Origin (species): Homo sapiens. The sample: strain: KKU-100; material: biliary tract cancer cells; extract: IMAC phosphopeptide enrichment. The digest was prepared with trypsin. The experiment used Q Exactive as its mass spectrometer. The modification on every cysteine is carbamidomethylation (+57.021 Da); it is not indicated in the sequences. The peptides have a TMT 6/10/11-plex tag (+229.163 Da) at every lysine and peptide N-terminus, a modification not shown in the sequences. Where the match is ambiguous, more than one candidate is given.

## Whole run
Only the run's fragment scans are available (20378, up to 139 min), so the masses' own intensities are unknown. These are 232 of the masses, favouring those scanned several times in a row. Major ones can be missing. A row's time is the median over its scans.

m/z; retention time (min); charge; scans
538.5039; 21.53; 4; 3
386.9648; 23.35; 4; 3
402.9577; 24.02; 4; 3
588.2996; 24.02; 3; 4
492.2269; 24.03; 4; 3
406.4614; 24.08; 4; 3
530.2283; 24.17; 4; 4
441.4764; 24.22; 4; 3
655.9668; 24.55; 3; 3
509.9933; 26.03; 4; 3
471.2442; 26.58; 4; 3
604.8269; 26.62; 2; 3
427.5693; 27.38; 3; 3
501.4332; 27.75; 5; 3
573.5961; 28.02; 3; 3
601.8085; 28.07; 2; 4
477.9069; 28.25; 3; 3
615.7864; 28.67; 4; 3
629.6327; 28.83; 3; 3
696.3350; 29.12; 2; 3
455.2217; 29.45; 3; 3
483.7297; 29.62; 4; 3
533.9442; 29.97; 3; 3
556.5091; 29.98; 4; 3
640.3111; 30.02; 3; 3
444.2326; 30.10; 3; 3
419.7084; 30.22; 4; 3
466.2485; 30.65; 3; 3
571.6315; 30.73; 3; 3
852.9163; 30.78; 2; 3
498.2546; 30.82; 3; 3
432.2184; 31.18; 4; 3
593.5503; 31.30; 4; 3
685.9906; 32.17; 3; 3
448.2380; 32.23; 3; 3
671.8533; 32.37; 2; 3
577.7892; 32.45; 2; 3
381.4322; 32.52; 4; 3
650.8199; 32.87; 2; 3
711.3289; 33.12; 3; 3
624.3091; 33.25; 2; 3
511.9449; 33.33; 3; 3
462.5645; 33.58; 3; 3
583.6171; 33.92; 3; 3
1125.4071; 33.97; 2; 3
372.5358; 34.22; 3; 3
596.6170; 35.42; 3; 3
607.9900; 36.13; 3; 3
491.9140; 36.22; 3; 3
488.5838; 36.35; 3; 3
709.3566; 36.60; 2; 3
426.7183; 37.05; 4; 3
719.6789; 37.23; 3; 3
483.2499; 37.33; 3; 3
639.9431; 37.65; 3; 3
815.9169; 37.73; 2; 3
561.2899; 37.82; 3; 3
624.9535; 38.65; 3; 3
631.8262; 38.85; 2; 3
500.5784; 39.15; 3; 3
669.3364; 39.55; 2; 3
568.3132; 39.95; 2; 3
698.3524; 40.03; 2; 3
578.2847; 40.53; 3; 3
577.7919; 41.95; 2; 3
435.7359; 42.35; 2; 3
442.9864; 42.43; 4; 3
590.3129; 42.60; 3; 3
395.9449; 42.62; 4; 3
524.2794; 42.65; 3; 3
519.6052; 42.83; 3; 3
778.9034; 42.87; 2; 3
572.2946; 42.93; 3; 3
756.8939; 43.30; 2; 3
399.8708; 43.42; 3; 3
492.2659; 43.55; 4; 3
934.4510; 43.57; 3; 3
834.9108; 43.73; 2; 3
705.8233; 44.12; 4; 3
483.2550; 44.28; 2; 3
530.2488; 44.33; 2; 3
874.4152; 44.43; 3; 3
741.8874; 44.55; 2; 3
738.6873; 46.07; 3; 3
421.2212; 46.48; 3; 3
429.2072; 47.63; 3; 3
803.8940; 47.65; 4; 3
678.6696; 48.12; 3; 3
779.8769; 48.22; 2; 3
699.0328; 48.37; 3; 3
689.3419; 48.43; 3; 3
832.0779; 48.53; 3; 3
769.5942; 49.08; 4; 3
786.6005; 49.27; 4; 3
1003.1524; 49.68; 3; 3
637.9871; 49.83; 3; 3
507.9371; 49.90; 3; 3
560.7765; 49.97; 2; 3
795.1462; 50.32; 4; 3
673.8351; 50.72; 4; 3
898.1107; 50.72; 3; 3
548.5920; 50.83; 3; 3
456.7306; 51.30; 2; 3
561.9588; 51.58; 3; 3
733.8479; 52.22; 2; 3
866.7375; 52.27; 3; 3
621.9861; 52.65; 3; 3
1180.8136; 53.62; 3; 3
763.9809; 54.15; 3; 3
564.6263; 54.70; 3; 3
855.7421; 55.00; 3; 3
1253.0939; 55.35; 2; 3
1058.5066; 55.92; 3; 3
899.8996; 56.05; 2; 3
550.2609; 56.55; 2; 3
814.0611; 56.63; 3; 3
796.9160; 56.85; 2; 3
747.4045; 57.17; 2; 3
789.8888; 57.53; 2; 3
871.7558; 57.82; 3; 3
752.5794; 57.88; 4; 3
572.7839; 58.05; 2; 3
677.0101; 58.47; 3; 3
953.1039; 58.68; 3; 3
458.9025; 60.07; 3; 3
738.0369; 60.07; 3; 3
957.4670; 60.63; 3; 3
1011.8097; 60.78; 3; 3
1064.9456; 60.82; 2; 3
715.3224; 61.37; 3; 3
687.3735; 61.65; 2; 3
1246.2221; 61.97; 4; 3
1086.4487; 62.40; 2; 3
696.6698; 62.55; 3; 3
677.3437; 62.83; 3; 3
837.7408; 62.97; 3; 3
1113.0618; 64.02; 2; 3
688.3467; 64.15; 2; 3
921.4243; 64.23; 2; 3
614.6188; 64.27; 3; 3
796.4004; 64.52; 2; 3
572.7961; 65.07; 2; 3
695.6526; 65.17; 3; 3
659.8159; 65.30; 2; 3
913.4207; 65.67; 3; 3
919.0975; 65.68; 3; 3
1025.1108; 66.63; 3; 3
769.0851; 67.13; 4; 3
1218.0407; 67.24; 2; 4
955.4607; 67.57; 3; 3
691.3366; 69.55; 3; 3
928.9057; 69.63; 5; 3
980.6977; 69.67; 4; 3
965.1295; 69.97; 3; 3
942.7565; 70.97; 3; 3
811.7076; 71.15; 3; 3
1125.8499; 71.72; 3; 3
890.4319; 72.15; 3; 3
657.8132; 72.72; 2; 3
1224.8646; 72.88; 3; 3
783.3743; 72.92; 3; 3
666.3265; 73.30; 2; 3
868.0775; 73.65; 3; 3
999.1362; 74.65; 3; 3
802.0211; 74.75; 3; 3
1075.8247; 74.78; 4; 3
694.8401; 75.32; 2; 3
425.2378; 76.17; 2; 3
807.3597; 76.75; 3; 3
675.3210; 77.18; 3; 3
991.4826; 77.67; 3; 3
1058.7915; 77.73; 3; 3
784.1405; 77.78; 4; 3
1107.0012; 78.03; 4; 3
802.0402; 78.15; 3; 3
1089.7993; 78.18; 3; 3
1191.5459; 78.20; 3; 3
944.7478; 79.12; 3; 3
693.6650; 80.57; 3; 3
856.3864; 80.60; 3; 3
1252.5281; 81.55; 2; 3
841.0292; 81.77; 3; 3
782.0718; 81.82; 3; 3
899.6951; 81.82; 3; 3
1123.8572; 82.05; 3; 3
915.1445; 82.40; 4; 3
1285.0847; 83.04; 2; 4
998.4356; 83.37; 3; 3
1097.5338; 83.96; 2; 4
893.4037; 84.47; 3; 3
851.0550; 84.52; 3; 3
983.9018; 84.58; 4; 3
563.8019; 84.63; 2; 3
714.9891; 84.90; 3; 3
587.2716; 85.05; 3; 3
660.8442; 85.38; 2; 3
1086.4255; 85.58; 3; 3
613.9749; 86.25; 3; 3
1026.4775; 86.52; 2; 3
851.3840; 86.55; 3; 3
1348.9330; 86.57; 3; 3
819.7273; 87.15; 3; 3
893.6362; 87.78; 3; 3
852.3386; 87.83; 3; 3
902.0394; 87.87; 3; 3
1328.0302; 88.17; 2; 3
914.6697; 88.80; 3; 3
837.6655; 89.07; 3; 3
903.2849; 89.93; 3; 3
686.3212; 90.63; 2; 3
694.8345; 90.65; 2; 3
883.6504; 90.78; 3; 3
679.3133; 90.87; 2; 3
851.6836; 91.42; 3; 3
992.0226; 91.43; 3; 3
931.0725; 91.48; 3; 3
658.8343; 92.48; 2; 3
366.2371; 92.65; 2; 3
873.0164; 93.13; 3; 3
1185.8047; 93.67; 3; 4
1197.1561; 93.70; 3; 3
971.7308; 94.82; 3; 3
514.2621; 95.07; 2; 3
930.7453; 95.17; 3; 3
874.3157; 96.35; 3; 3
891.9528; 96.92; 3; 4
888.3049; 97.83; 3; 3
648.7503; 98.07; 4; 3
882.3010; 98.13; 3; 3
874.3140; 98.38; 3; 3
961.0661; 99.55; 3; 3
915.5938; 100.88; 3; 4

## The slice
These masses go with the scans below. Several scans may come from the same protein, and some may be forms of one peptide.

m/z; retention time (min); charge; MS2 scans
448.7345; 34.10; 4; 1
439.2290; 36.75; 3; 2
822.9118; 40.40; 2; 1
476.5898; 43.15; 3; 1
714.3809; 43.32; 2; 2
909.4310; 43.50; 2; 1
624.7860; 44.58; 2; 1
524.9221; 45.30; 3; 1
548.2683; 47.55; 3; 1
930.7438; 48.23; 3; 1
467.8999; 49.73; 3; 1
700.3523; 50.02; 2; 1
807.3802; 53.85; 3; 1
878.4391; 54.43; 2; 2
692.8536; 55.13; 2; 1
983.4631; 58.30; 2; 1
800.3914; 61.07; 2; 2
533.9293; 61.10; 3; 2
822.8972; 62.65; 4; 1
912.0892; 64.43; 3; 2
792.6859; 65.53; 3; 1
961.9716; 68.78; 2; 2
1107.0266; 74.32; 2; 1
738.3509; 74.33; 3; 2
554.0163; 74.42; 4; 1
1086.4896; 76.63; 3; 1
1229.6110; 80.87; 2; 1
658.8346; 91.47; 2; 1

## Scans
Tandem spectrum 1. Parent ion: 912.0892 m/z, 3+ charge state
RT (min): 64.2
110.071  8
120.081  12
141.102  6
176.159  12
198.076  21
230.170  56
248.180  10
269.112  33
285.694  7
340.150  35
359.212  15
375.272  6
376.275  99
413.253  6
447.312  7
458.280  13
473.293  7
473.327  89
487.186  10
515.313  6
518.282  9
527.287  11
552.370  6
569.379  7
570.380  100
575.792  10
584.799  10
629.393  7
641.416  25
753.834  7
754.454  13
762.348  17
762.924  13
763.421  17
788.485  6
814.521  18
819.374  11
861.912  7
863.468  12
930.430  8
Putative peptide: ERRT(+79.97)PS(+79.97)DDEEDNLFAPPK
Estimated confidence: 0.99
Source protein: WASH complex subunit 2A (WASHC2A, Q641Q2) (or a close relative)
What each peak is: 376.28 (y1) | 473.33 (y2) | 570.38 (y3) | 285.69 (y3++) | 641.42 (y4) | 788.49 (y5) | 359.21 (b1) | 515.31 (b2) | 552.37 (y3-H2O) | 754.45 (b4-H3PO4) | 120.08 (immonium F) | 230.17 (intact tag)

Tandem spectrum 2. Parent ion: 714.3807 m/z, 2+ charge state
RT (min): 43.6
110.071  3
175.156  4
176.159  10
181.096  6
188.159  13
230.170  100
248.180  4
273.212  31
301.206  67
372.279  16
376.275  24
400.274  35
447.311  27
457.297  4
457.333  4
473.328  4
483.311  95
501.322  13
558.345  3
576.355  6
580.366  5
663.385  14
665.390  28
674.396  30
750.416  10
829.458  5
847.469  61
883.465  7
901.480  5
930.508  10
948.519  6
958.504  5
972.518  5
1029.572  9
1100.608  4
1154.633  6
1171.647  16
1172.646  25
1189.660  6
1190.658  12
Putative peptide: AVT(+79.97)PSSEAK
Estimated confidence: 0.99
Source protein: Ataxin-2 (ATXN2, Q99700)
What each peak is: 376.28 (y1) | 447.31 (y2) | 576.36 (y3) | 663.39 (y4) | 750.42 (y5) | 847.47 (y6) | 301.21 (b1) | 400.27 (b2) | 558.35 (y3-H2O) | 829.46 (y6-H2O) | 930.51 (y7-H3PO4) | 1029.57 (y8-H3PO4) | 483.31 (b3-H3PO4) | 580.37 (b4-H3PO4) | 883.47 (b7-H3PO4) | 273.21 (a1) | 372.28 (a2) | 665.39 (p-H3PO4++) | 230.17 (intact tag)

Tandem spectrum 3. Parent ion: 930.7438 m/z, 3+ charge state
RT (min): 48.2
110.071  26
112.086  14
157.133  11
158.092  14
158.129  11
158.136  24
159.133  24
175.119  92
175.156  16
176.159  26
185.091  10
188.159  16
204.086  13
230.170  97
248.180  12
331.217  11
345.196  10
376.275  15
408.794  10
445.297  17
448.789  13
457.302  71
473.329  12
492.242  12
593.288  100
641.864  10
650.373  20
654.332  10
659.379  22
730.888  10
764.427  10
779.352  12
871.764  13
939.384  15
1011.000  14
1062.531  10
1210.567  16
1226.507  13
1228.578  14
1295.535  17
Putative peptide: TRKS(+79.97)PSSDS(+79.97)WTCADTSTER
Estimated confidence: 0.85
Also possible: TRKS(+79.97)PSSDSWT(+79.97)CADTSTER (prob. 0.10)
Source protein: ADP-ribosylation factor GTPase-activating protein 1 (ARFGAP1, Q8N6T3)
What each peak is, assuming the first: 175.12 (y1) | 492.24 (y4) | 593.29 (y5) | 779.35 (y7) | 939.38 (y8) | 1226.51 (y10) | 331.22 (b1) | 158.09 (y1-NH3) | 1295.54 (y11-H3PO4) | 457.30 (b4-H3PO4++) | 650.37 (b8-H3PO4++) | 185.09 (internal-PS) | 112.09 (immonium R-NH3) | 230.17 (intact tag)

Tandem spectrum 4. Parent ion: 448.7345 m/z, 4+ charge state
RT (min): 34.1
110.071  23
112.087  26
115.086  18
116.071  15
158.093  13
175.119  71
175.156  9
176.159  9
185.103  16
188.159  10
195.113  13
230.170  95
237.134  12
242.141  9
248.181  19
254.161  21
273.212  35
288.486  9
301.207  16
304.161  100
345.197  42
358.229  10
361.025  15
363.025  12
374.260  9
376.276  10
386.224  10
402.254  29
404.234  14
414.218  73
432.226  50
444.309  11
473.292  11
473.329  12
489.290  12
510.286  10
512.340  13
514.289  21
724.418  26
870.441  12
Putative peptide: DS(+79.97)PRPGKPDER
Estimated confidence: 0.99
Source protein: RNA polymerase II subunit A C-terminal domain phosphatase (CTDP1, Q9Y5B0)
What each peak is: 175.12 (y1) | 304.16 (y2) | 514.29 (y7++) | 345.20 (b1) | 158.09 (y1-NH3) | 414.22 (b2-H3PO4) | 512.34 (internal-PGK) | 724.42 (internal-PGKPD) | 112.09 (immonium R-NH3) | 230.17 (intact tag)

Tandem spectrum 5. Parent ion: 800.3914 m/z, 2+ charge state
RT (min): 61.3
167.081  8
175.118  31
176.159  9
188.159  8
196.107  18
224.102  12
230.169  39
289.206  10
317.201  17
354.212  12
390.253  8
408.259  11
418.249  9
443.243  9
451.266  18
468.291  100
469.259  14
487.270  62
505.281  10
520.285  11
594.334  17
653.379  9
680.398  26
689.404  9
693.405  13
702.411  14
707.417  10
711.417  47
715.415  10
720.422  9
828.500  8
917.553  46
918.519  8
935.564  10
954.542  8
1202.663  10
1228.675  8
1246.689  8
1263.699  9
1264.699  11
Putative peptide: STS(+79.97)PIIGS(+79.97)PPVR
Estimated confidence: 0.99
Source protein: Protein PAT1 homolog 1 (PATL1, Q86TB9)
What each peak is: 175.12 (y1) | 468.29 (y4) | 317.20 (b1) | 418.25 (b2) | 354.21 (y3-NH3) | 451.27 (y4-NH3) | 594.33 (y6-H3PO4) | 707.42 (y7-H3PO4) | 917.55 (y9-H3PO4) | 487.27 (b3-H3PO4) | 289.21 (a1) | 390.25 (a2) | 230.17 (intact tag)

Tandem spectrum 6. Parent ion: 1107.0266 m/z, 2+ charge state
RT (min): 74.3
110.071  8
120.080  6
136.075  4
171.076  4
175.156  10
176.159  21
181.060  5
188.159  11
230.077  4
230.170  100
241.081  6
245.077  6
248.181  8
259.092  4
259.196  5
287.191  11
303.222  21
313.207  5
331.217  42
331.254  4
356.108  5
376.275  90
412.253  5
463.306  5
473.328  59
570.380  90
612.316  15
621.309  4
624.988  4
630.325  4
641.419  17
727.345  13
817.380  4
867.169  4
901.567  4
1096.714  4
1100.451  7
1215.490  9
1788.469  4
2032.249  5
Relative to scan 1, this peptide measures about 521.21 Da lighter. Shared peaks include that scan's y1, y2, y3 and y4.
Putative peptide: TPS(+79.97)DDEEDNLFAPPK
Estimated confidence: 0.95
Source protein: WASH complex subunit 2A (WASHC2A, Q641Q2) (or a close relative)
What each peak is: 376.28 (y1) | 473.33 (y2) | 570.38 (y3) | 641.42 (y4) | 901.57 (y6) | 331.22 (b1) | 612.32 (b4-H3PO4) | 727.35 (b5-H3PO4) | 1100.45 (b8-H3PO4) | 303.22 (a1) | 230.08 (internal-DN) | 241.08 (internal-EE-H2O) | 245.08 (internal-DE) | 259.09 (internal-EE) | 120.08 (immonium F) | 230.17 (intact tag)

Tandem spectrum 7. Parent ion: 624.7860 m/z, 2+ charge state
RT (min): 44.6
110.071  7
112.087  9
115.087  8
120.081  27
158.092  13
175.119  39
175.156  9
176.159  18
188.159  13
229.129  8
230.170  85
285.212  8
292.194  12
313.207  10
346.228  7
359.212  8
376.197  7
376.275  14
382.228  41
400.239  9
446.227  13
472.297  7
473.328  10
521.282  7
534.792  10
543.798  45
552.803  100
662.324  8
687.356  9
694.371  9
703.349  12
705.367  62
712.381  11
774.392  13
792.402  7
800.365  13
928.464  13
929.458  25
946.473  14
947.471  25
Putative peptide: M(+15.99)S(+79.97)PSQFAR
Estimated confidence: 0.99
Source protein: Protein PAT1 homolog 1 (PATL1, Q86TB9)
What each peak is: 175.12 (y1) | 521.28 (y4) | 705.37 (y6) | 158.09 (y1-NH3) | 229.13 (y2-NH3) | 376.20 (y3-NH3) | 687.36 (y6-H2O) | 774.39 (y7-H3PO4) | 446.23 (b2-H3PO4) | 112.09 (immonium R-NH3) | 120.08 (immonium F) | 230.17 (intact tag)

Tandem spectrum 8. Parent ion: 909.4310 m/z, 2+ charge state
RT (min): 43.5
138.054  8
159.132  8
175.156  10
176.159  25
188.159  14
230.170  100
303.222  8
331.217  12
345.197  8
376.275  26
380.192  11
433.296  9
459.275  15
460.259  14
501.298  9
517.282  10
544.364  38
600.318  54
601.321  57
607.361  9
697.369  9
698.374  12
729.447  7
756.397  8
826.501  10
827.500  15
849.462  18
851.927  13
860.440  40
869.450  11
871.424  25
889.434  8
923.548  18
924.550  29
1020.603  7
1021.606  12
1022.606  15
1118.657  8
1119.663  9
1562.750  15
Putative peptide: DRWS(+79.97)DNQSSGK
Estimated confidence: 0.99
Source protein: Ribonuclease 3 (DROSHA, Q9NRR4)
What each peak is: 376.28 (y1) | 433.30 (y2) | 607.36 (y4) | 849.46 (y6) | 345.20 (b1) | 501.30 (b2) | 756.40 (b4-H3PO4) | 871.42 (b5-H3PO4) | 860.44 (p-H3PO4++) | 230.17 (intact tag)

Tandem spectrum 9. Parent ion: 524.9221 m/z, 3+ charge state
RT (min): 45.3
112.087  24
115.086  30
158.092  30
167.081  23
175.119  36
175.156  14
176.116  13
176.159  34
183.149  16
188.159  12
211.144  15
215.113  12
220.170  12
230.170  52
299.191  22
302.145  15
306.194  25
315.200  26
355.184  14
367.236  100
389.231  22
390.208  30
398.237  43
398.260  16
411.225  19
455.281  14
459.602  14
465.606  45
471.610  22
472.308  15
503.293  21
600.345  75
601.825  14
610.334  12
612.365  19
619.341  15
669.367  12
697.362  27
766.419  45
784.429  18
Putative peptide: S(+79.97)VGRPS(+79.97)PLASGR
Estimated confidence: 0.99
Source protein: USP6 N-terminal-like protein (USP6NL, Q92738)
What each peak is: 175.12 (y1) | 390.21 (y4) | 503.29 (y5) | 600.35 (y6) | 355.18 (b4++) | 158.09 (y1-NH3) | 215.11 (y2-NH3) | 302.15 (y3-NH3) | 669.37 (y7-H3PO4) | 766.42 (y8-H3PO4) | 398.26 (b2-H3PO4) | 455.28 (b3-H3PO4) | 306.19 (b4-H3PO4++) | 112.09 (immonium R-NH3) | 230.17 (intact tag)

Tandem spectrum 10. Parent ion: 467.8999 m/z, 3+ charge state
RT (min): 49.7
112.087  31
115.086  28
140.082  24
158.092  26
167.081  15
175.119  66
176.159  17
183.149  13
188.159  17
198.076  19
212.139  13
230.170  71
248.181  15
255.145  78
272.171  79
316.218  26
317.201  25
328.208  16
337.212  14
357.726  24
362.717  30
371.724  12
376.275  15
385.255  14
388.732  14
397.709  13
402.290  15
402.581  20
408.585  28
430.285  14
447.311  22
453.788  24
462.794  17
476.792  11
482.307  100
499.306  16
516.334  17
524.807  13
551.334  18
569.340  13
Putative peptide: SLS(+79.97)RS(+79.97)PLPR
Estimated confidence: 0.98
Source protein: a variant or close relative of Cyclin-dependent kinase 12 (CDK12, Q9NYV4)
What each peak is: 175.12 (y1) | 272.17 (y2) | 385.26 (y3) | 482.31 (y4) | 317.20 (b1) | 430.29 (b2) | 158.09 (y1-NH3) | 255.15 (y2-NH3) | 551.33 (y5-H3PO4) | 499.31 (b3-H3PO4) | 328.21 (b4-H3PO4++) | 402.29 (a2) | 112.09 (immonium R-NH3) | 230.17 (intact tag)

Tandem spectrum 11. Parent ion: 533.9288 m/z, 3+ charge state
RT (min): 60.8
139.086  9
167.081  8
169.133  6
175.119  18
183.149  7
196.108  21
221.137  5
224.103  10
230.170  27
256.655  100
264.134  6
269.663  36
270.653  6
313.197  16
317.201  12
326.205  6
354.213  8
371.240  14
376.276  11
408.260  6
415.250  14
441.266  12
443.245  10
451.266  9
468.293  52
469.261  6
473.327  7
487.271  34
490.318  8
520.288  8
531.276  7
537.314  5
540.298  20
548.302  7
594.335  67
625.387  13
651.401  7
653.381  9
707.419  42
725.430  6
Same neutral mass as scan 5, at another charge. Shared peaks include that scan's b1, y1 and y4.
Putative peptide: STS(+79.97)PIIGS(+79.97)PPVR
Estimated confidence: 0.80
Also possible: ST(+79.97)SPIIGS(+79.97)PPVR (prob. 0.15)
Source protein: Protein PAT1 homolog 1 (PATL1, Q86TB9)
What each peak is, assuming the first: 175.12 (y1) | 371.24 (y3) | 468.29 (y4) | 317.20 (b1) | 354.21 (y3-NH3) | 451.27 (y4-NH3) | 537.31 (y5-H3PO4) | 594.34 (y6-H3PO4) | 707.42 (y7-H3PO4) | 487.27 (b3-H3PO4) | 230.17 (intact tag)

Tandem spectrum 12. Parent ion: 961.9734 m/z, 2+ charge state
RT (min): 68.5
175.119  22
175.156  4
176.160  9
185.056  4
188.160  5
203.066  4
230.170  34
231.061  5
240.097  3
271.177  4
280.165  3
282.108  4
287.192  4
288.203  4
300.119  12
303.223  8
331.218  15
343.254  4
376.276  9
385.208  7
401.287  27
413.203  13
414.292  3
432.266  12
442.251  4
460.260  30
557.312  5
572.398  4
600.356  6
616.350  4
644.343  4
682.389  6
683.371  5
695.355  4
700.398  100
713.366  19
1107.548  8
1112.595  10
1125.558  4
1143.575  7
Putative peptide: TEPSS(+79.97)PLSDPSDIIR
Estimated confidence: 0.98
Source protein: Zinc finger and BTB domain-containing protein 21 (ZBTB21, Q9ULJ3)
What each peak is: 175.12 (y1) | 288.20 (y2) | 401.29 (y3) | 700.40 (y6) | 1112.60 (y10) | 331.22 (b1) | 460.26 (b2) | 557.31 (b3) | 644.34 (b4) | 271.18 (y2-NH3) | 682.39 (y6-H2O) | 683.37 (y6-NH3) | 442.25 (b2-H2O) | 713.37 (b5-H3PO4) | 1125.56 (b9-H3PO4) | 303.22 (a1) | 432.27 (a2) | 616.35 (a4) | 185.06 (internal-SD-H2O) | 203.07 (internal-SD) | 282.11 (internal-SDP-H2O) | 300.12 (internal-SDP) | 413.20 (internal-PLSD) | 230.17 (intact tag)

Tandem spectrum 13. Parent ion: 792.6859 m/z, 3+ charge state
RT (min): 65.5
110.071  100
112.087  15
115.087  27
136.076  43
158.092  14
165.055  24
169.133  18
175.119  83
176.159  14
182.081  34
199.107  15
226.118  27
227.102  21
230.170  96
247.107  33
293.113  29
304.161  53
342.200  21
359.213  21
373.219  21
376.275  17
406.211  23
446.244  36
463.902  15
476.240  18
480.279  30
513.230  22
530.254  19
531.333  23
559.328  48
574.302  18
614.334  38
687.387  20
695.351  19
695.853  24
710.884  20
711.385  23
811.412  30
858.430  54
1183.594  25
Putative peptide: ESIHDGT(+79.97)VTHTFCGTIEY
Estimated confidence: 0.80
Also possible: ESIHDGTVT(+79.97)HTFCGTIEY (prob. 0.05)
Source protein: Ribosomal protein S6 kinase beta-1 (RPS6KB1, P23443)
What each peak is, assuming the first: 182.08 (y1) | 359.21 (b1) | 446.24 (b2) | 559.33 (b3) | 811.41 (b5) | 406.21 (b5++) | 293.11 (y2-H2O) | 476.24 (b7-H3PO4++) | 695.35 (b11-H3PO4++) | 531.33 (a3) | 110.07 (immonium H) | 136.08 (immonium Y) | 230.17 (intact tag) | 695.85 (b11-H3PO4++ isotope)

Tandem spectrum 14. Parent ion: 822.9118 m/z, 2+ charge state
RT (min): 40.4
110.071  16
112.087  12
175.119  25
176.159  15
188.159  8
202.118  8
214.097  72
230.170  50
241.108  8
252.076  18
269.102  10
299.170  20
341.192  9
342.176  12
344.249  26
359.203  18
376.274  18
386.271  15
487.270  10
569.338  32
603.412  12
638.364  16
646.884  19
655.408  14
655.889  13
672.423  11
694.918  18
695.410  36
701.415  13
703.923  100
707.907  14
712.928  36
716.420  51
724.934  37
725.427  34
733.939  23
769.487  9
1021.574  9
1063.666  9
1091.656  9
Putative peptide: RSLS(+79.97)RS(+79.97)PLPSR
Estimated confidence: 0.50
Also possible: RS(+79.97)LSRS(+79.97)PLPSR (prob. 0.45)
Source protein: Cyclin-dependent kinase 12 (CDK12, Q9NYV4)
What each peak is, assuming the first: 175.12 (y1) | 359.20 (y3) | 569.34 (y5) | 386.27 (b1) | 341.19 (y3-H2O) | 342.18 (y3-NH3) | 638.36 (y6-H3PO4) | 655.41 (b4-H3PO4) | 112.09 (immonium R-NH3) | 230.17 (intact tag)

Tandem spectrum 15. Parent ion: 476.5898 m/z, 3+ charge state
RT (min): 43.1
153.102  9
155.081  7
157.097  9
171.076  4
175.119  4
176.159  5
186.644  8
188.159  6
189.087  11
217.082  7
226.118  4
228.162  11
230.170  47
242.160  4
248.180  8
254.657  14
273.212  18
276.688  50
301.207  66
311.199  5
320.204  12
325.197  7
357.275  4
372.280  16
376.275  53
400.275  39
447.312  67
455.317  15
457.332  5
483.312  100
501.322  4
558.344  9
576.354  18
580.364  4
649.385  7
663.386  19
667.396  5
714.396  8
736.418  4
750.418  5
Same neutral mass as scan 2, in a different charge state and at about the same time. Recurring here: that scan's b1, b2, y1, y2, y3, y4 and y5.
Putative peptide: AVT(+79.97)PSSEAK
Estimated confidence: 0.95
Source protein: Ataxin-2 (ATXN2, Q99700)
What each peak is: 376.28 (y1) | 447.31 (y2) | 576.35 (y3) | 663.39 (y4) | 750.42 (y5) | 301.21 (b1) | 400.28 (b2) | 558.34 (y3-H2O) | 483.31 (b3-H3PO4) | 580.36 (b4-H3PO4) | 667.40 (b5-H3PO4) | 273.21 (a1) | 372.28 (a2) | 189.09 (internal-SE-CO) | 217.08 (internal-SE) | 230.17 (intact tag)

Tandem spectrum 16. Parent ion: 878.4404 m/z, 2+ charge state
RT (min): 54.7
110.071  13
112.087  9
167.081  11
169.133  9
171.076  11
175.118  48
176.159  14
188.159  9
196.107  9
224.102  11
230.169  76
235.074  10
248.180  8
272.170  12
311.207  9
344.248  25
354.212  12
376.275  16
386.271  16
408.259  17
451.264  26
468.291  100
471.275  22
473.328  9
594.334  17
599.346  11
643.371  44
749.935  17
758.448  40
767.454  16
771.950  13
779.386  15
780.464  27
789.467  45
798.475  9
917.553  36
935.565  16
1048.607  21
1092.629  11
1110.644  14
Putative peptide: RSTS(+79.97)PIIGS(+79.97)PPVR
Estimated confidence: 0.80
Source protein: Protein PAT1 homolog 1 (PATL1, Q86TB9), if the peptide is right
What each peak is: 175.12 (y1) | 468.29 (y4) | 386.27 (b1) | 354.21 (y3-NH3) | 451.26 (y4-NH3) | 594.33 (y6-H3PO4) | 917.55 (y9-H3PO4) | 643.37 (b4-H3PO4) | 112.09 (immonium R-NH3) | 230.17 (intact tag)

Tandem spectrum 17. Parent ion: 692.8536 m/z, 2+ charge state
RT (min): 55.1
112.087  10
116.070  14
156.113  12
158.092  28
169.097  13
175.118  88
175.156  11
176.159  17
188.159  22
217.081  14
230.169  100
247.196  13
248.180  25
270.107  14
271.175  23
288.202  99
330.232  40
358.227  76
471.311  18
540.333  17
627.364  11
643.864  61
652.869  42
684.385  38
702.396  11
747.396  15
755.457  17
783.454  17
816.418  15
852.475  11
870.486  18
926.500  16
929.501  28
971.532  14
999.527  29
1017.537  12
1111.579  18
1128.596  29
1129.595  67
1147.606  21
Putative peptide: QLS(+79.97)SGVSEIR
Estimated confidence: 0.95
Source protein: Heat shock protein beta-1 (HSPB1, P04792)
What each peak is: 175.12 (y1) | 288.20 (y2) | 747.40 (y7) | 358.23 (b1) | 471.31 (b2) | 158.09 (y1-NH3) | 271.18 (y2-NH3) | 816.42 (y8-H3PO4) | 929.50 (y9-H3PO4) | 540.33 (b3-H3PO4) | 627.36 (b4-H3PO4) | 684.39 (b5-H3PO4) | 783.45 (b6-H3PO4) | 870.49 (b7-H3PO4) | 999.53 (b8-H3PO4) | 330.23 (a1) | 643.86 (p-H3PO4++) | 217.08 (internal-SE) | 112.09 (immonium R-NH3) | 230.17 (intact tag)

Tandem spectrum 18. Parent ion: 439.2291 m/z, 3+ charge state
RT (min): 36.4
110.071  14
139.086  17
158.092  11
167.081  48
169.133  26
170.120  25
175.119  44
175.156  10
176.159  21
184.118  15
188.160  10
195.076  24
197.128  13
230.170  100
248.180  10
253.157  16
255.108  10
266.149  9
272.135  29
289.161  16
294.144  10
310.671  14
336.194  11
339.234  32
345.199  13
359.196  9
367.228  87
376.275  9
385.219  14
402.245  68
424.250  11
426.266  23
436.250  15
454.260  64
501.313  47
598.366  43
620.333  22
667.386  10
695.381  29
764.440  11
Putative peptide: HSPS(+79.97)PVLNR
Estimated confidence: 0.99
Source protein: Spermatogenesis-associated protein 6 (SPATA6, Q9NWH7)
What each peak is: 175.12 (y1) | 289.16 (y2) | 402.25 (y3) | 501.31 (y4) | 598.37 (y5) | 367.23 (b1) | 184.12 (b1++) | 454.26 (b2) | 158.09 (y1-NH3) | 272.14 (y2-NH3) | 385.22 (y3-NH3) | 667.39 (y6-H3PO4) | 764.44 (y7-H3PO4) | 436.25 (b2-H2O) | 620.33 (b4-H3PO4) | 310.67 (b4-H3PO4++) | 359.20 (b5-H3PO4++) | 339.23 (a1) | 426.27 (a2) | 169.13 (internal-PV-CO) | 197.13 (internal-PV) | 110.07 (immonium H) | 230.17 (intact tag)

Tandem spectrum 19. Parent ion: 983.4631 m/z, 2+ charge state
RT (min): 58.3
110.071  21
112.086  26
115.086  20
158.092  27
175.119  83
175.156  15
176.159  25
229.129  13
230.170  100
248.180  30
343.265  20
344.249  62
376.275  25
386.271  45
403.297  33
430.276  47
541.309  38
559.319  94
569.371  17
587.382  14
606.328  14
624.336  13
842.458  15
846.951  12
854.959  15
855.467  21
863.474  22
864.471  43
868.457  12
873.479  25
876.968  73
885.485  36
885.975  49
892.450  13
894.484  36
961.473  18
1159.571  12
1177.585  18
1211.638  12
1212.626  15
Putative peptide: RS(+79.97)RPTS(+79.97)FADELAAR
Estimated confidence: 0.80
Also possible: RSRPT(+79.97)S(+79.97)FADELAAR (prob. 0.10); RS(+79.97)RPT(+79.97)SFADELAAR (prob. 0.10)
Source protein: WASH complex subunit 2A (WASHC2A, Q641Q2) (or a close relative)
What each peak is, assuming the first: 175.12 (y1) | 430.28 (y4) | 559.32 (y5) | 892.45 (y8) | 386.27 (b1) | 158.09 (y1-NH3) | 229.13 (y2-NH3) | 541.31 (y5-H2O) | 961.47 (y9-H3PO4) | 1159.57 (y11-H3PO4) | 112.09 (immonium R-NH3) | 230.17 (intact tag)

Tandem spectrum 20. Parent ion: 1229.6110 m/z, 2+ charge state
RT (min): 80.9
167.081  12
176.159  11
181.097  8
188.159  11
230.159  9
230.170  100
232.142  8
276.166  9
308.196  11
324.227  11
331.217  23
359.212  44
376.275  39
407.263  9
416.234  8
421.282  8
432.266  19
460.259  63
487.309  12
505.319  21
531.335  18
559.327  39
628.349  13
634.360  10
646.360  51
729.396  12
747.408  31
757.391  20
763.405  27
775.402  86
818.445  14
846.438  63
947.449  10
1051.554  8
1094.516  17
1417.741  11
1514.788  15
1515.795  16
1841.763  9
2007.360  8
Putative peptide: ETVSEAPPLLFS(+79.97)DEEEK
Estimated confidence: 0.99
Source protein: WASH complex subunit 2A (WASHC2A, Q641Q2) (or a close relative)
What each peak is: 376.28 (y1) | 505.32 (y2) | 634.36 (y3) | 763.41 (y4) | 359.21 (b1) | 460.26 (b2) | 559.33 (b3) | 646.36 (b4) | 775.40 (b5) | 846.44 (b6) | 487.31 (y2-H2O) | 947.45 (y6-H3PO4) | 1094.52 (y7-H3PO4) | 1417.74 (y10-H3PO4) | 1514.79 (y11-H3PO4) | 628.35 (b4-H2O) | 757.39 (b5-H2O) | 331.22 (a1) | 432.27 (a2) | 531.34 (a3) | 747.41 (a5) | 818.45 (a6) | 308.20 (internal-PPL) | 324.23 (internal-PLL) | 421.28 (internal-PPLL) | 230.17 (intact tag) | 1515.80 (y11-H3PO4 isotope)

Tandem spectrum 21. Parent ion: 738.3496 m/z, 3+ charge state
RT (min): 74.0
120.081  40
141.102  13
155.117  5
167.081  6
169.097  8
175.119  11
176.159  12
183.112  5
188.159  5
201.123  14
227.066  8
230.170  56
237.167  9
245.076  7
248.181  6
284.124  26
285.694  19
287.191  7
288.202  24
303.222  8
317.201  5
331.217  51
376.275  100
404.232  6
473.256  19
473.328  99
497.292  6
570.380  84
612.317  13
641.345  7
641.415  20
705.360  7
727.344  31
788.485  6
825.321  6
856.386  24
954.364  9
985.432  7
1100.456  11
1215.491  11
Same neutral mass as scan 6, at another charge and at about the same time. The peaks in common include scan 6's b1, y1, y2, y3 and y4.
Putative peptide: TPS(+79.97)DDEEDNLFAPPK
Estimated confidence: 0.98
Source protein: WASH complex subunit 2A (WASHC2A, Q641Q2) (or a close relative)
What each peak is: 376.28 (y1) | 473.33 (y2) | 237.17 (y2++) | 570.38 (y3) | 285.69 (y3++) | 641.42 (y4) | 788.49 (y5) | 331.22 (b1) | 825.32 (b5) | 954.36 (b6) | 497.29 (b3-H3PO4) | 612.32 (b4-H3PO4) | 727.34 (b5-H3PO4) | 856.39 (b6-H3PO4) | 985.43 (b7-H3PO4) | 1100.46 (b8-H3PO4) | 303.22 (a1) | 141.10 (internal-AP-CO) | 169.10 (internal-AP) | 227.07 (internal-DE-H2O) | 245.08 (internal-DE) | 120.08 (immonium F) | 230.17 (intact tag)

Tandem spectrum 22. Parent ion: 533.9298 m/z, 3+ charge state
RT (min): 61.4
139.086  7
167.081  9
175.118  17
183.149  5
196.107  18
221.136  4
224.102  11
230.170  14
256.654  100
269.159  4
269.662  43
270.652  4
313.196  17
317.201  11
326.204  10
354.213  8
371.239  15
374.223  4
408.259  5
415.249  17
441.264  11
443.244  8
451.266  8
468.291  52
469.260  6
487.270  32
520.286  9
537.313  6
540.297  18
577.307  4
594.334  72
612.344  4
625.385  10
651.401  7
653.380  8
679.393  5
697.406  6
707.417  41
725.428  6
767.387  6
Same neutral mass as scan 5, in a different charge state and at about the same time. Shared peaks include that scan's b1, y1 and y4.
Putative peptide: STS(+79.97)PIIGS(+79.97)PPVR
Estimated confidence: 0.80
Also possible: ST(+79.97)SPIIGS(+79.97)PPVR (prob. 0.15)
Source protein: Protein PAT1 homolog 1 (PATL1, Q86TB9)
What each peak is, assuming the first: 175.12 (y1) | 371.24 (y3) | 468.29 (y4) | 317.20 (b1) | 354.21 (y3-NH3) | 451.27 (y4-NH3) | 537.31 (y5-H3PO4) | 269.16 (y5-H3PO4++) | 594.33 (y6-H3PO4) | 707.42 (y7-H3PO4) | 487.27 (b3-H3PO4) | 697.41 (b5-H3PO4) | 230.17 (intact tag)

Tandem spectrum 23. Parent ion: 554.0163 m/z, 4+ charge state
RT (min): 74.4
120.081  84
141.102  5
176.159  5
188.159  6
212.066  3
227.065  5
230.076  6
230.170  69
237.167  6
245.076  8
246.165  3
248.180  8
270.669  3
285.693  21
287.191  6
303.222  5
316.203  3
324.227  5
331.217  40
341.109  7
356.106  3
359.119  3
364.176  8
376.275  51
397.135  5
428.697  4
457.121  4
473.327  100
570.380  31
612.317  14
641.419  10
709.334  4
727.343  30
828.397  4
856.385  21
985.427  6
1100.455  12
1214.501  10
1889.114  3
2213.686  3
The same neutral mass as scan 6, in a different charge state and at about the same time. The peaks in common include that scan's b1, y1, y2, y3 and y4.
Putative peptide: TPS(+79.97)DDEEDNLFAPPK
Estimated confidence: 0.98
Source protein: WASH complex subunit 2A (WASHC2A, Q641Q2) (or a close relative)
What each peak is: 376.28 (y1) | 473.33 (y2) | 237.17 (y2++) | 570.38 (y3) | 285.69 (y3++) | 641.42 (y4) | 331.22 (b1) | 612.32 (b4-H3PO4) | 727.34 (b5-H3PO4) | 856.39 (b6-H3PO4) | 985.43 (b7-H3PO4) | 1100.46 (b8-H3PO4) | 1214.50 (b9-H3PO4) | 303.22 (a1) | 227.07 (internal-DE-H2O) | 230.08 (internal-DN) | 245.08 (internal-DE) | 341.11 (internal-EDN-H2O) | 359.12 (internal-EDN) | 120.08 (immonium F) | 230.17 (intact tag)

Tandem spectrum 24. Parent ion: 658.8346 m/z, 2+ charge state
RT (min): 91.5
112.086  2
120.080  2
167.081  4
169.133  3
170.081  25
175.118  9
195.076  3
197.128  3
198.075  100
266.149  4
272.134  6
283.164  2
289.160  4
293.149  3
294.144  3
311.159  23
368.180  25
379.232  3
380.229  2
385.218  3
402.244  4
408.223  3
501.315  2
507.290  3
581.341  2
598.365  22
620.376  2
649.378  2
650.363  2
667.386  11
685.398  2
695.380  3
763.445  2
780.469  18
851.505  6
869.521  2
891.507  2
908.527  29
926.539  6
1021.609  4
Putative peptide: HS(+79.97)PSPVLNR at M+1
Estimated confidence: 0.50
Also possible: HSPS(+79.97)PVLNR at M+1 (prob. 0.45)
Source protein: Spermatogenesis-associated protein 6 (SPATA6, Q9NWH7)
What each peak is, assuming the first: 175.12 (y1) | 289.16 (y2) | 402.24 (y3) | 501.32 (y4) | 598.37 (y5) | 685.40 (y6) | 272.13 (y2-NH3) | 385.22 (y3-NH3) | 581.34 (y5-NH3) | 667.39 (y6-H2O) | 112.09 (immonium R-NH3)

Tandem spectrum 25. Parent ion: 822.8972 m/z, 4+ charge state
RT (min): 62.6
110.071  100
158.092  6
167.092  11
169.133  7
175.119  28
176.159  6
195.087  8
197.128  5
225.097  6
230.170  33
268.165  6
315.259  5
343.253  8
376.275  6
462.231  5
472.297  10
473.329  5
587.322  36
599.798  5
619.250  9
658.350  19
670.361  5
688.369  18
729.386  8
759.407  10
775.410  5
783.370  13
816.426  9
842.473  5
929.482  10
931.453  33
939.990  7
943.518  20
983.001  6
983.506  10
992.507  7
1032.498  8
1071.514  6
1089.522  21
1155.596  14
Putative peptide: LEDTAGDTGHSSLEAPRS(+79.97)PDTLAPVASER
Estimated confidence: 0.65
Also possible: LEDTAGDTGHS(+79.97)SLEAPRSPDTLAPVASER (prob. 0.15); LEDTAGDTGHSS(+79.97)LEAPRSPDTLAPVASER (prob. 0.15)
Source protein: CBP80/20-dependent translation initiation factor (CTIF, O43310)
What each peak is, assuming the first: 175.12 (y1) | 462.23 (y4) | 658.35 (y6) | 729.39 (y7) | 842.47 (y8) | 943.52 (y9) | 1155.60 (y11) | 343.25 (b1) | 472.30 (b2) | 587.32 (b3) | 688.37 (b4) | 759.41 (b5) | 816.43 (b6) | 931.45 (b7) | 1032.50 (b8) | 1089.52 (b9) | 158.09 (y1-NH3) | 983.00 (y19-H3PO4++) | 670.36 (b4-H2O) | 1071.51 (b9-H2O) | 315.26 (a1) | 167.09 (internal-GH-CO) | 169.13 (internal-PV-CO) | 195.09 (internal-GH) | 197.13 (internal-PV) | 225.10 (internal-HS) | 268.17 (internal-APV) | 110.07 (immonium H) | 230.17 (intact tag) | 983.51 (y19-H3PO4++ isotope)

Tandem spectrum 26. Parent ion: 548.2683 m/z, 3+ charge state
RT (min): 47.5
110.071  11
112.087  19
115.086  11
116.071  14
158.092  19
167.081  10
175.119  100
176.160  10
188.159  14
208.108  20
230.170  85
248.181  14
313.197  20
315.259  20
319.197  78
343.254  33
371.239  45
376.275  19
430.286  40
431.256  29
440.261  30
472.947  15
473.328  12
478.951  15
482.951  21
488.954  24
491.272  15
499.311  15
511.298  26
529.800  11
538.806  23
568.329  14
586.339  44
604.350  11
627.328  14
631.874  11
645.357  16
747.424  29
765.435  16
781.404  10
Putative peptide: LSSS(+79.97)PPRAS(+79.97)PVR
Estimated confidence: 0.85
Also possible: LSS(+79.97)SPPRAS(+79.97)PVR (prob. 0.10)
Source protein: Ubiquitin carboxyl-terminal hydrolase 20 (USP20, Q9Y2K6)
What each peak is, assuming the first: 175.12 (y1) | 371.24 (y3) | 343.25 (b1) | 430.29 (b2) | 158.09 (y1-NH3) | 440.26 (y4-H3PO4) | 511.30 (y5-H3PO4) | 431.26 (y8-H3PO4++) | 499.31 (b3-H2O) | 586.34 (b4-H3PO4) | 315.26 (a1) | 112.09 (immonium R-NH3) | 230.17 (intact tag)

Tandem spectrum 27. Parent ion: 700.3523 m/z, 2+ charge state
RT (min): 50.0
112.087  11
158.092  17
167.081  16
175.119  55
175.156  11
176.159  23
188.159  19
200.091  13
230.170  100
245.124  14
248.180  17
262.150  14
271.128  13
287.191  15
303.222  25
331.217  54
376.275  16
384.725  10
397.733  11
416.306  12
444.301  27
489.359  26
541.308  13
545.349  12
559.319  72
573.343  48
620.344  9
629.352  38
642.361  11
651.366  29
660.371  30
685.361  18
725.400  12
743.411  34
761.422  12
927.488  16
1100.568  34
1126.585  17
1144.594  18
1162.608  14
Putative peptide: TIETS(+79.97)PSLSR
Estimated confidence: 0.80
Also possible: TIETSPS(+79.97)LSR (prob. 0.15)
Source protein: Fanconi anemia group I protein (FANCI, Q9NVI1)
What each peak is, assuming the first: 175.12 (y1) | 262.15 (y2) | 559.32 (y5) | 331.22 (b1) | 444.30 (b2) | 573.34 (b3) | 158.09 (y1-NH3) | 245.12 (y2-NH3) | 541.31 (y5-H2O) | 743.41 (b5-H3PO4) | 927.49 (b7-H3PO4) | 303.22 (a1) | 416.31 (a2) | 545.35 (a3) | 651.37 (p-H3PO4++) | 112.09 (immonium R-NH3) | 230.17 (intact tag)

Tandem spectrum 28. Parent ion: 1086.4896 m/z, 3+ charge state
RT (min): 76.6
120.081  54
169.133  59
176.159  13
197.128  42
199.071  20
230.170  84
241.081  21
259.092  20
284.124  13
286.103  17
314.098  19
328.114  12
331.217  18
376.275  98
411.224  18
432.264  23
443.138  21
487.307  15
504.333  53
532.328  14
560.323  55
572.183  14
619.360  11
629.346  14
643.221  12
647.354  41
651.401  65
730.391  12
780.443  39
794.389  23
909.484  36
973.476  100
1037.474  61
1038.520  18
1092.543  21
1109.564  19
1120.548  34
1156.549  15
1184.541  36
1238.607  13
Putative peptide: TTQSM(+15.99)QDFPVVDS(+79.97)EEEAEEEFQK
Estimated confidence: 0.99
Source protein: Tuftelin-interacting protein 11 (TFIP11, Q9UBB9)
What each peak is: 376.28 (y1) | 504.33 (y2) | 651.40 (y3) | 780.44 (y4) | 909.48 (y5) | 1038.52 (y6) | 1109.56 (y7) | 1238.61 (y8) | 331.22 (b1) | 432.26 (b2) | 560.32 (b3) | 647.35 (b4) | 794.39 (b5) | 1037.47 (b7) | 1184.54 (b8) | 487.31 (y2-NH3) | 1092.54 (y7-NH3) | 629.35 (b4-H2O) | 730.39 (b5-CH4SO) | 973.48 (b7-CH4SO) | 1120.55 (b8-CH4SO) | 532.33 (a3) | 619.36 (a4) | 1156.55 (a8) | 169.13 (internal-PV-CO) | 197.13 (internal-PV) | 241.08 (internal-EE-H2O) | 259.09 (internal-EE) | 411.22 (internal-PVVD) | 120.08 (immonium F) | 230.17 (intact tag)

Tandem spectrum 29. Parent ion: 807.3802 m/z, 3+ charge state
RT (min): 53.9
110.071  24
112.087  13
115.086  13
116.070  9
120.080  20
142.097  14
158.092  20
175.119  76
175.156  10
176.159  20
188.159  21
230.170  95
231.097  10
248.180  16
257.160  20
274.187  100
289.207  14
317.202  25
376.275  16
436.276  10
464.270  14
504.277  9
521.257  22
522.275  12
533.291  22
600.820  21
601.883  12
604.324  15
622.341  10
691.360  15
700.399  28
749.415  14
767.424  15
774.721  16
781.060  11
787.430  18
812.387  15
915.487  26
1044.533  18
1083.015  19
Putative peptide: SFSAS(+79.97)QSTDREGASPVTEVR
Estimated confidence: 0.65
Also possible: SFSASQS(+79.97)TDREGASPVTEVR (prob. 0.20); SFSASQST(+79.97)DREGASPVTEVR (prob. 0.10)
Source protein: Zinc finger and BTB domain-containing protein 21 (ZBTB21, Q9ULJ3)
What each peak is, assuming the first: 175.12 (y1) | 274.19 (y2) | 504.28 (y4) | 700.40 (y6) | 787.43 (y7) | 915.49 (y9) | 1044.53 (y10) | 600.82 (y11++) | 317.20 (b1) | 464.27 (b2) | 622.34 (b4) | 158.09 (y1-NH3) | 257.16 (y2-NH3) | 533.29 (b3-H2O) | 604.32 (b4-H2O) | 691.36 (b5-H3PO4) | 289.21 (a1) | 436.28 (a2) | 774.72 (p-H3PO4+++) | 231.10 (internal-TE) | 112.09 (immonium R-NH3) | 120.08 (immonium F) | 230.17 (intact tag)

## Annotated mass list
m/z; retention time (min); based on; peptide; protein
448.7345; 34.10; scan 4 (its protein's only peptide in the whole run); DS(+79.97)PRPGKPDER; CTDP1 (rests on one peptide)
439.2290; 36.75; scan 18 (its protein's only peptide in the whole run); HSPS(+79.97)PVLNR; SPATA6 (rests on one peptide)
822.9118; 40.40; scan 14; RSLS(+79.97)RS(+79.97)PLPSR (site uncertain); CDK12
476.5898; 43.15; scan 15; AVT(+79.97)PSSEAK; ATXN2
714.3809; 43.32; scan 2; AVT(+79.97)PSSEAK; ATXN2
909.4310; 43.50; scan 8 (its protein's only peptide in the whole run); DRWS(+79.97)DNQSSGK; DROSHA (rests on one peptide)
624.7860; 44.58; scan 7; M(+15.99)S(+79.97)PSQFAR; PATL1
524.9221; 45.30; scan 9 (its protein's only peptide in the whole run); S(+79.97)VGRPS(+79.97)PLASGR; USP6NL (rests on one peptide)
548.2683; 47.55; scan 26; LSSS(+79.97)PPRAS(+79.97)PVR (site uncertain); USP20
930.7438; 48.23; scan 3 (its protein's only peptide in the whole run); TRKS(+79.97)PSSDS(+79.97)WTCADTSTER (site uncertain); ARFGAP1 (rests on one peptide)
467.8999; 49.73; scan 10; SLS(+79.97)RS(+79.97)PLPR; a variant or close relative of CDK12
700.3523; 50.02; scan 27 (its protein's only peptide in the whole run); TIETS(+79.97)PSLSR (site uncertain); FANCI (rests on one peptide)
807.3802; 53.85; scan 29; SFSAS(+79.97)QSTDREGASPVTEVR (site uncertain); ZBTB21
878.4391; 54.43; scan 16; RSTS(+79.97)PIIGS(+79.97)PPVR (uncertain); PATL1, if the peptide is right
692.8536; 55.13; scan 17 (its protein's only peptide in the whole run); QLS(+79.97)SGVSEIR; HSPB1 (rests on one peptide)
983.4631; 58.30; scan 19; RS(+79.97)RPTS(+79.97)FADELAAR (site uncertain); WASHC2A (or a close relative)
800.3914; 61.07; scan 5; STS(+79.97)PIIGS(+79.97)PPVR; PATL1
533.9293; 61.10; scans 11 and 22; STS(+79.97)PIIGS(+79.97)PPVR (site uncertain); PATL1
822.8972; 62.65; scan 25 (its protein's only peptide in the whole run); LEDTAGDTGHSSLEAPRS(+79.97)PDTLAPVASER (site uncertain); CTIF (rests on one peptide)
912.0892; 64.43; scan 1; ERRT(+79.97)PS(+79.97)DDEEDNLFAPPK; WASHC2A (or a close relative)
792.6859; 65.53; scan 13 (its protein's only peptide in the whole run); ESIHDGT(+79.97)VTHTFCGTIEY (site uncertain); RPS6KB1 (rests on one peptide)
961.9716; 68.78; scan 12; TEPSS(+79.97)PLSDPSDIIR; ZBTB21
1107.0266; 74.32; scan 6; TPS(+79.97)DDEEDNLFAPPK; WASHC2A (or a close relative)
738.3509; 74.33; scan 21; TPS(+79.97)DDEEDNLFAPPK; WASHC2A (or a close relative)
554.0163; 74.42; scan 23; TPS(+79.97)DDEEDNLFAPPK; WASHC2A (or a close relative)
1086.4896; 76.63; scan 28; TTQSM(+15.99)QDFPVVDS(+79.97)EEEAEEEFQK; TFIP11
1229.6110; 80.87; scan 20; ETVSEAPPLLFS(+79.97)DEEEK; WASHC2A (or a close relative)
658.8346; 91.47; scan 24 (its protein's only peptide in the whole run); HS(+79.97)PSPVLNR at M+1 (site uncertain); SPATA6 (rests on one peptide)

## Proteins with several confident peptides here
- Scans 1, 6, 19, 20, 21 and 23: 4 peptides of WASH complex subunit 2A (WASHC2A, Q641Q2). These scans cover residues 283-296, 328-345 and 717-733 of its 1341 residues. Each could also come from a close relative.
- Scans 5, 7, 11 and 22: 2 peptides of Protein PAT1 homolog 1 (PATL1, Q86TB9). These scans cover residues 177-188 and 277-284 of its 770 residues. Scan 16 may belong here too.
- Scans 10 and 14: 2 peptides of Cyclin-dependent kinase 12 (CDK12, Q9NYV4) or of its close relatives.
- Scans 12 and 29: 2 peptides of Zinc finger and BTB domain-containing protein 21 (ZBTB21, Q9ULJ3). These scans cover residues 409-428 and 431-445 of its 1066 residues.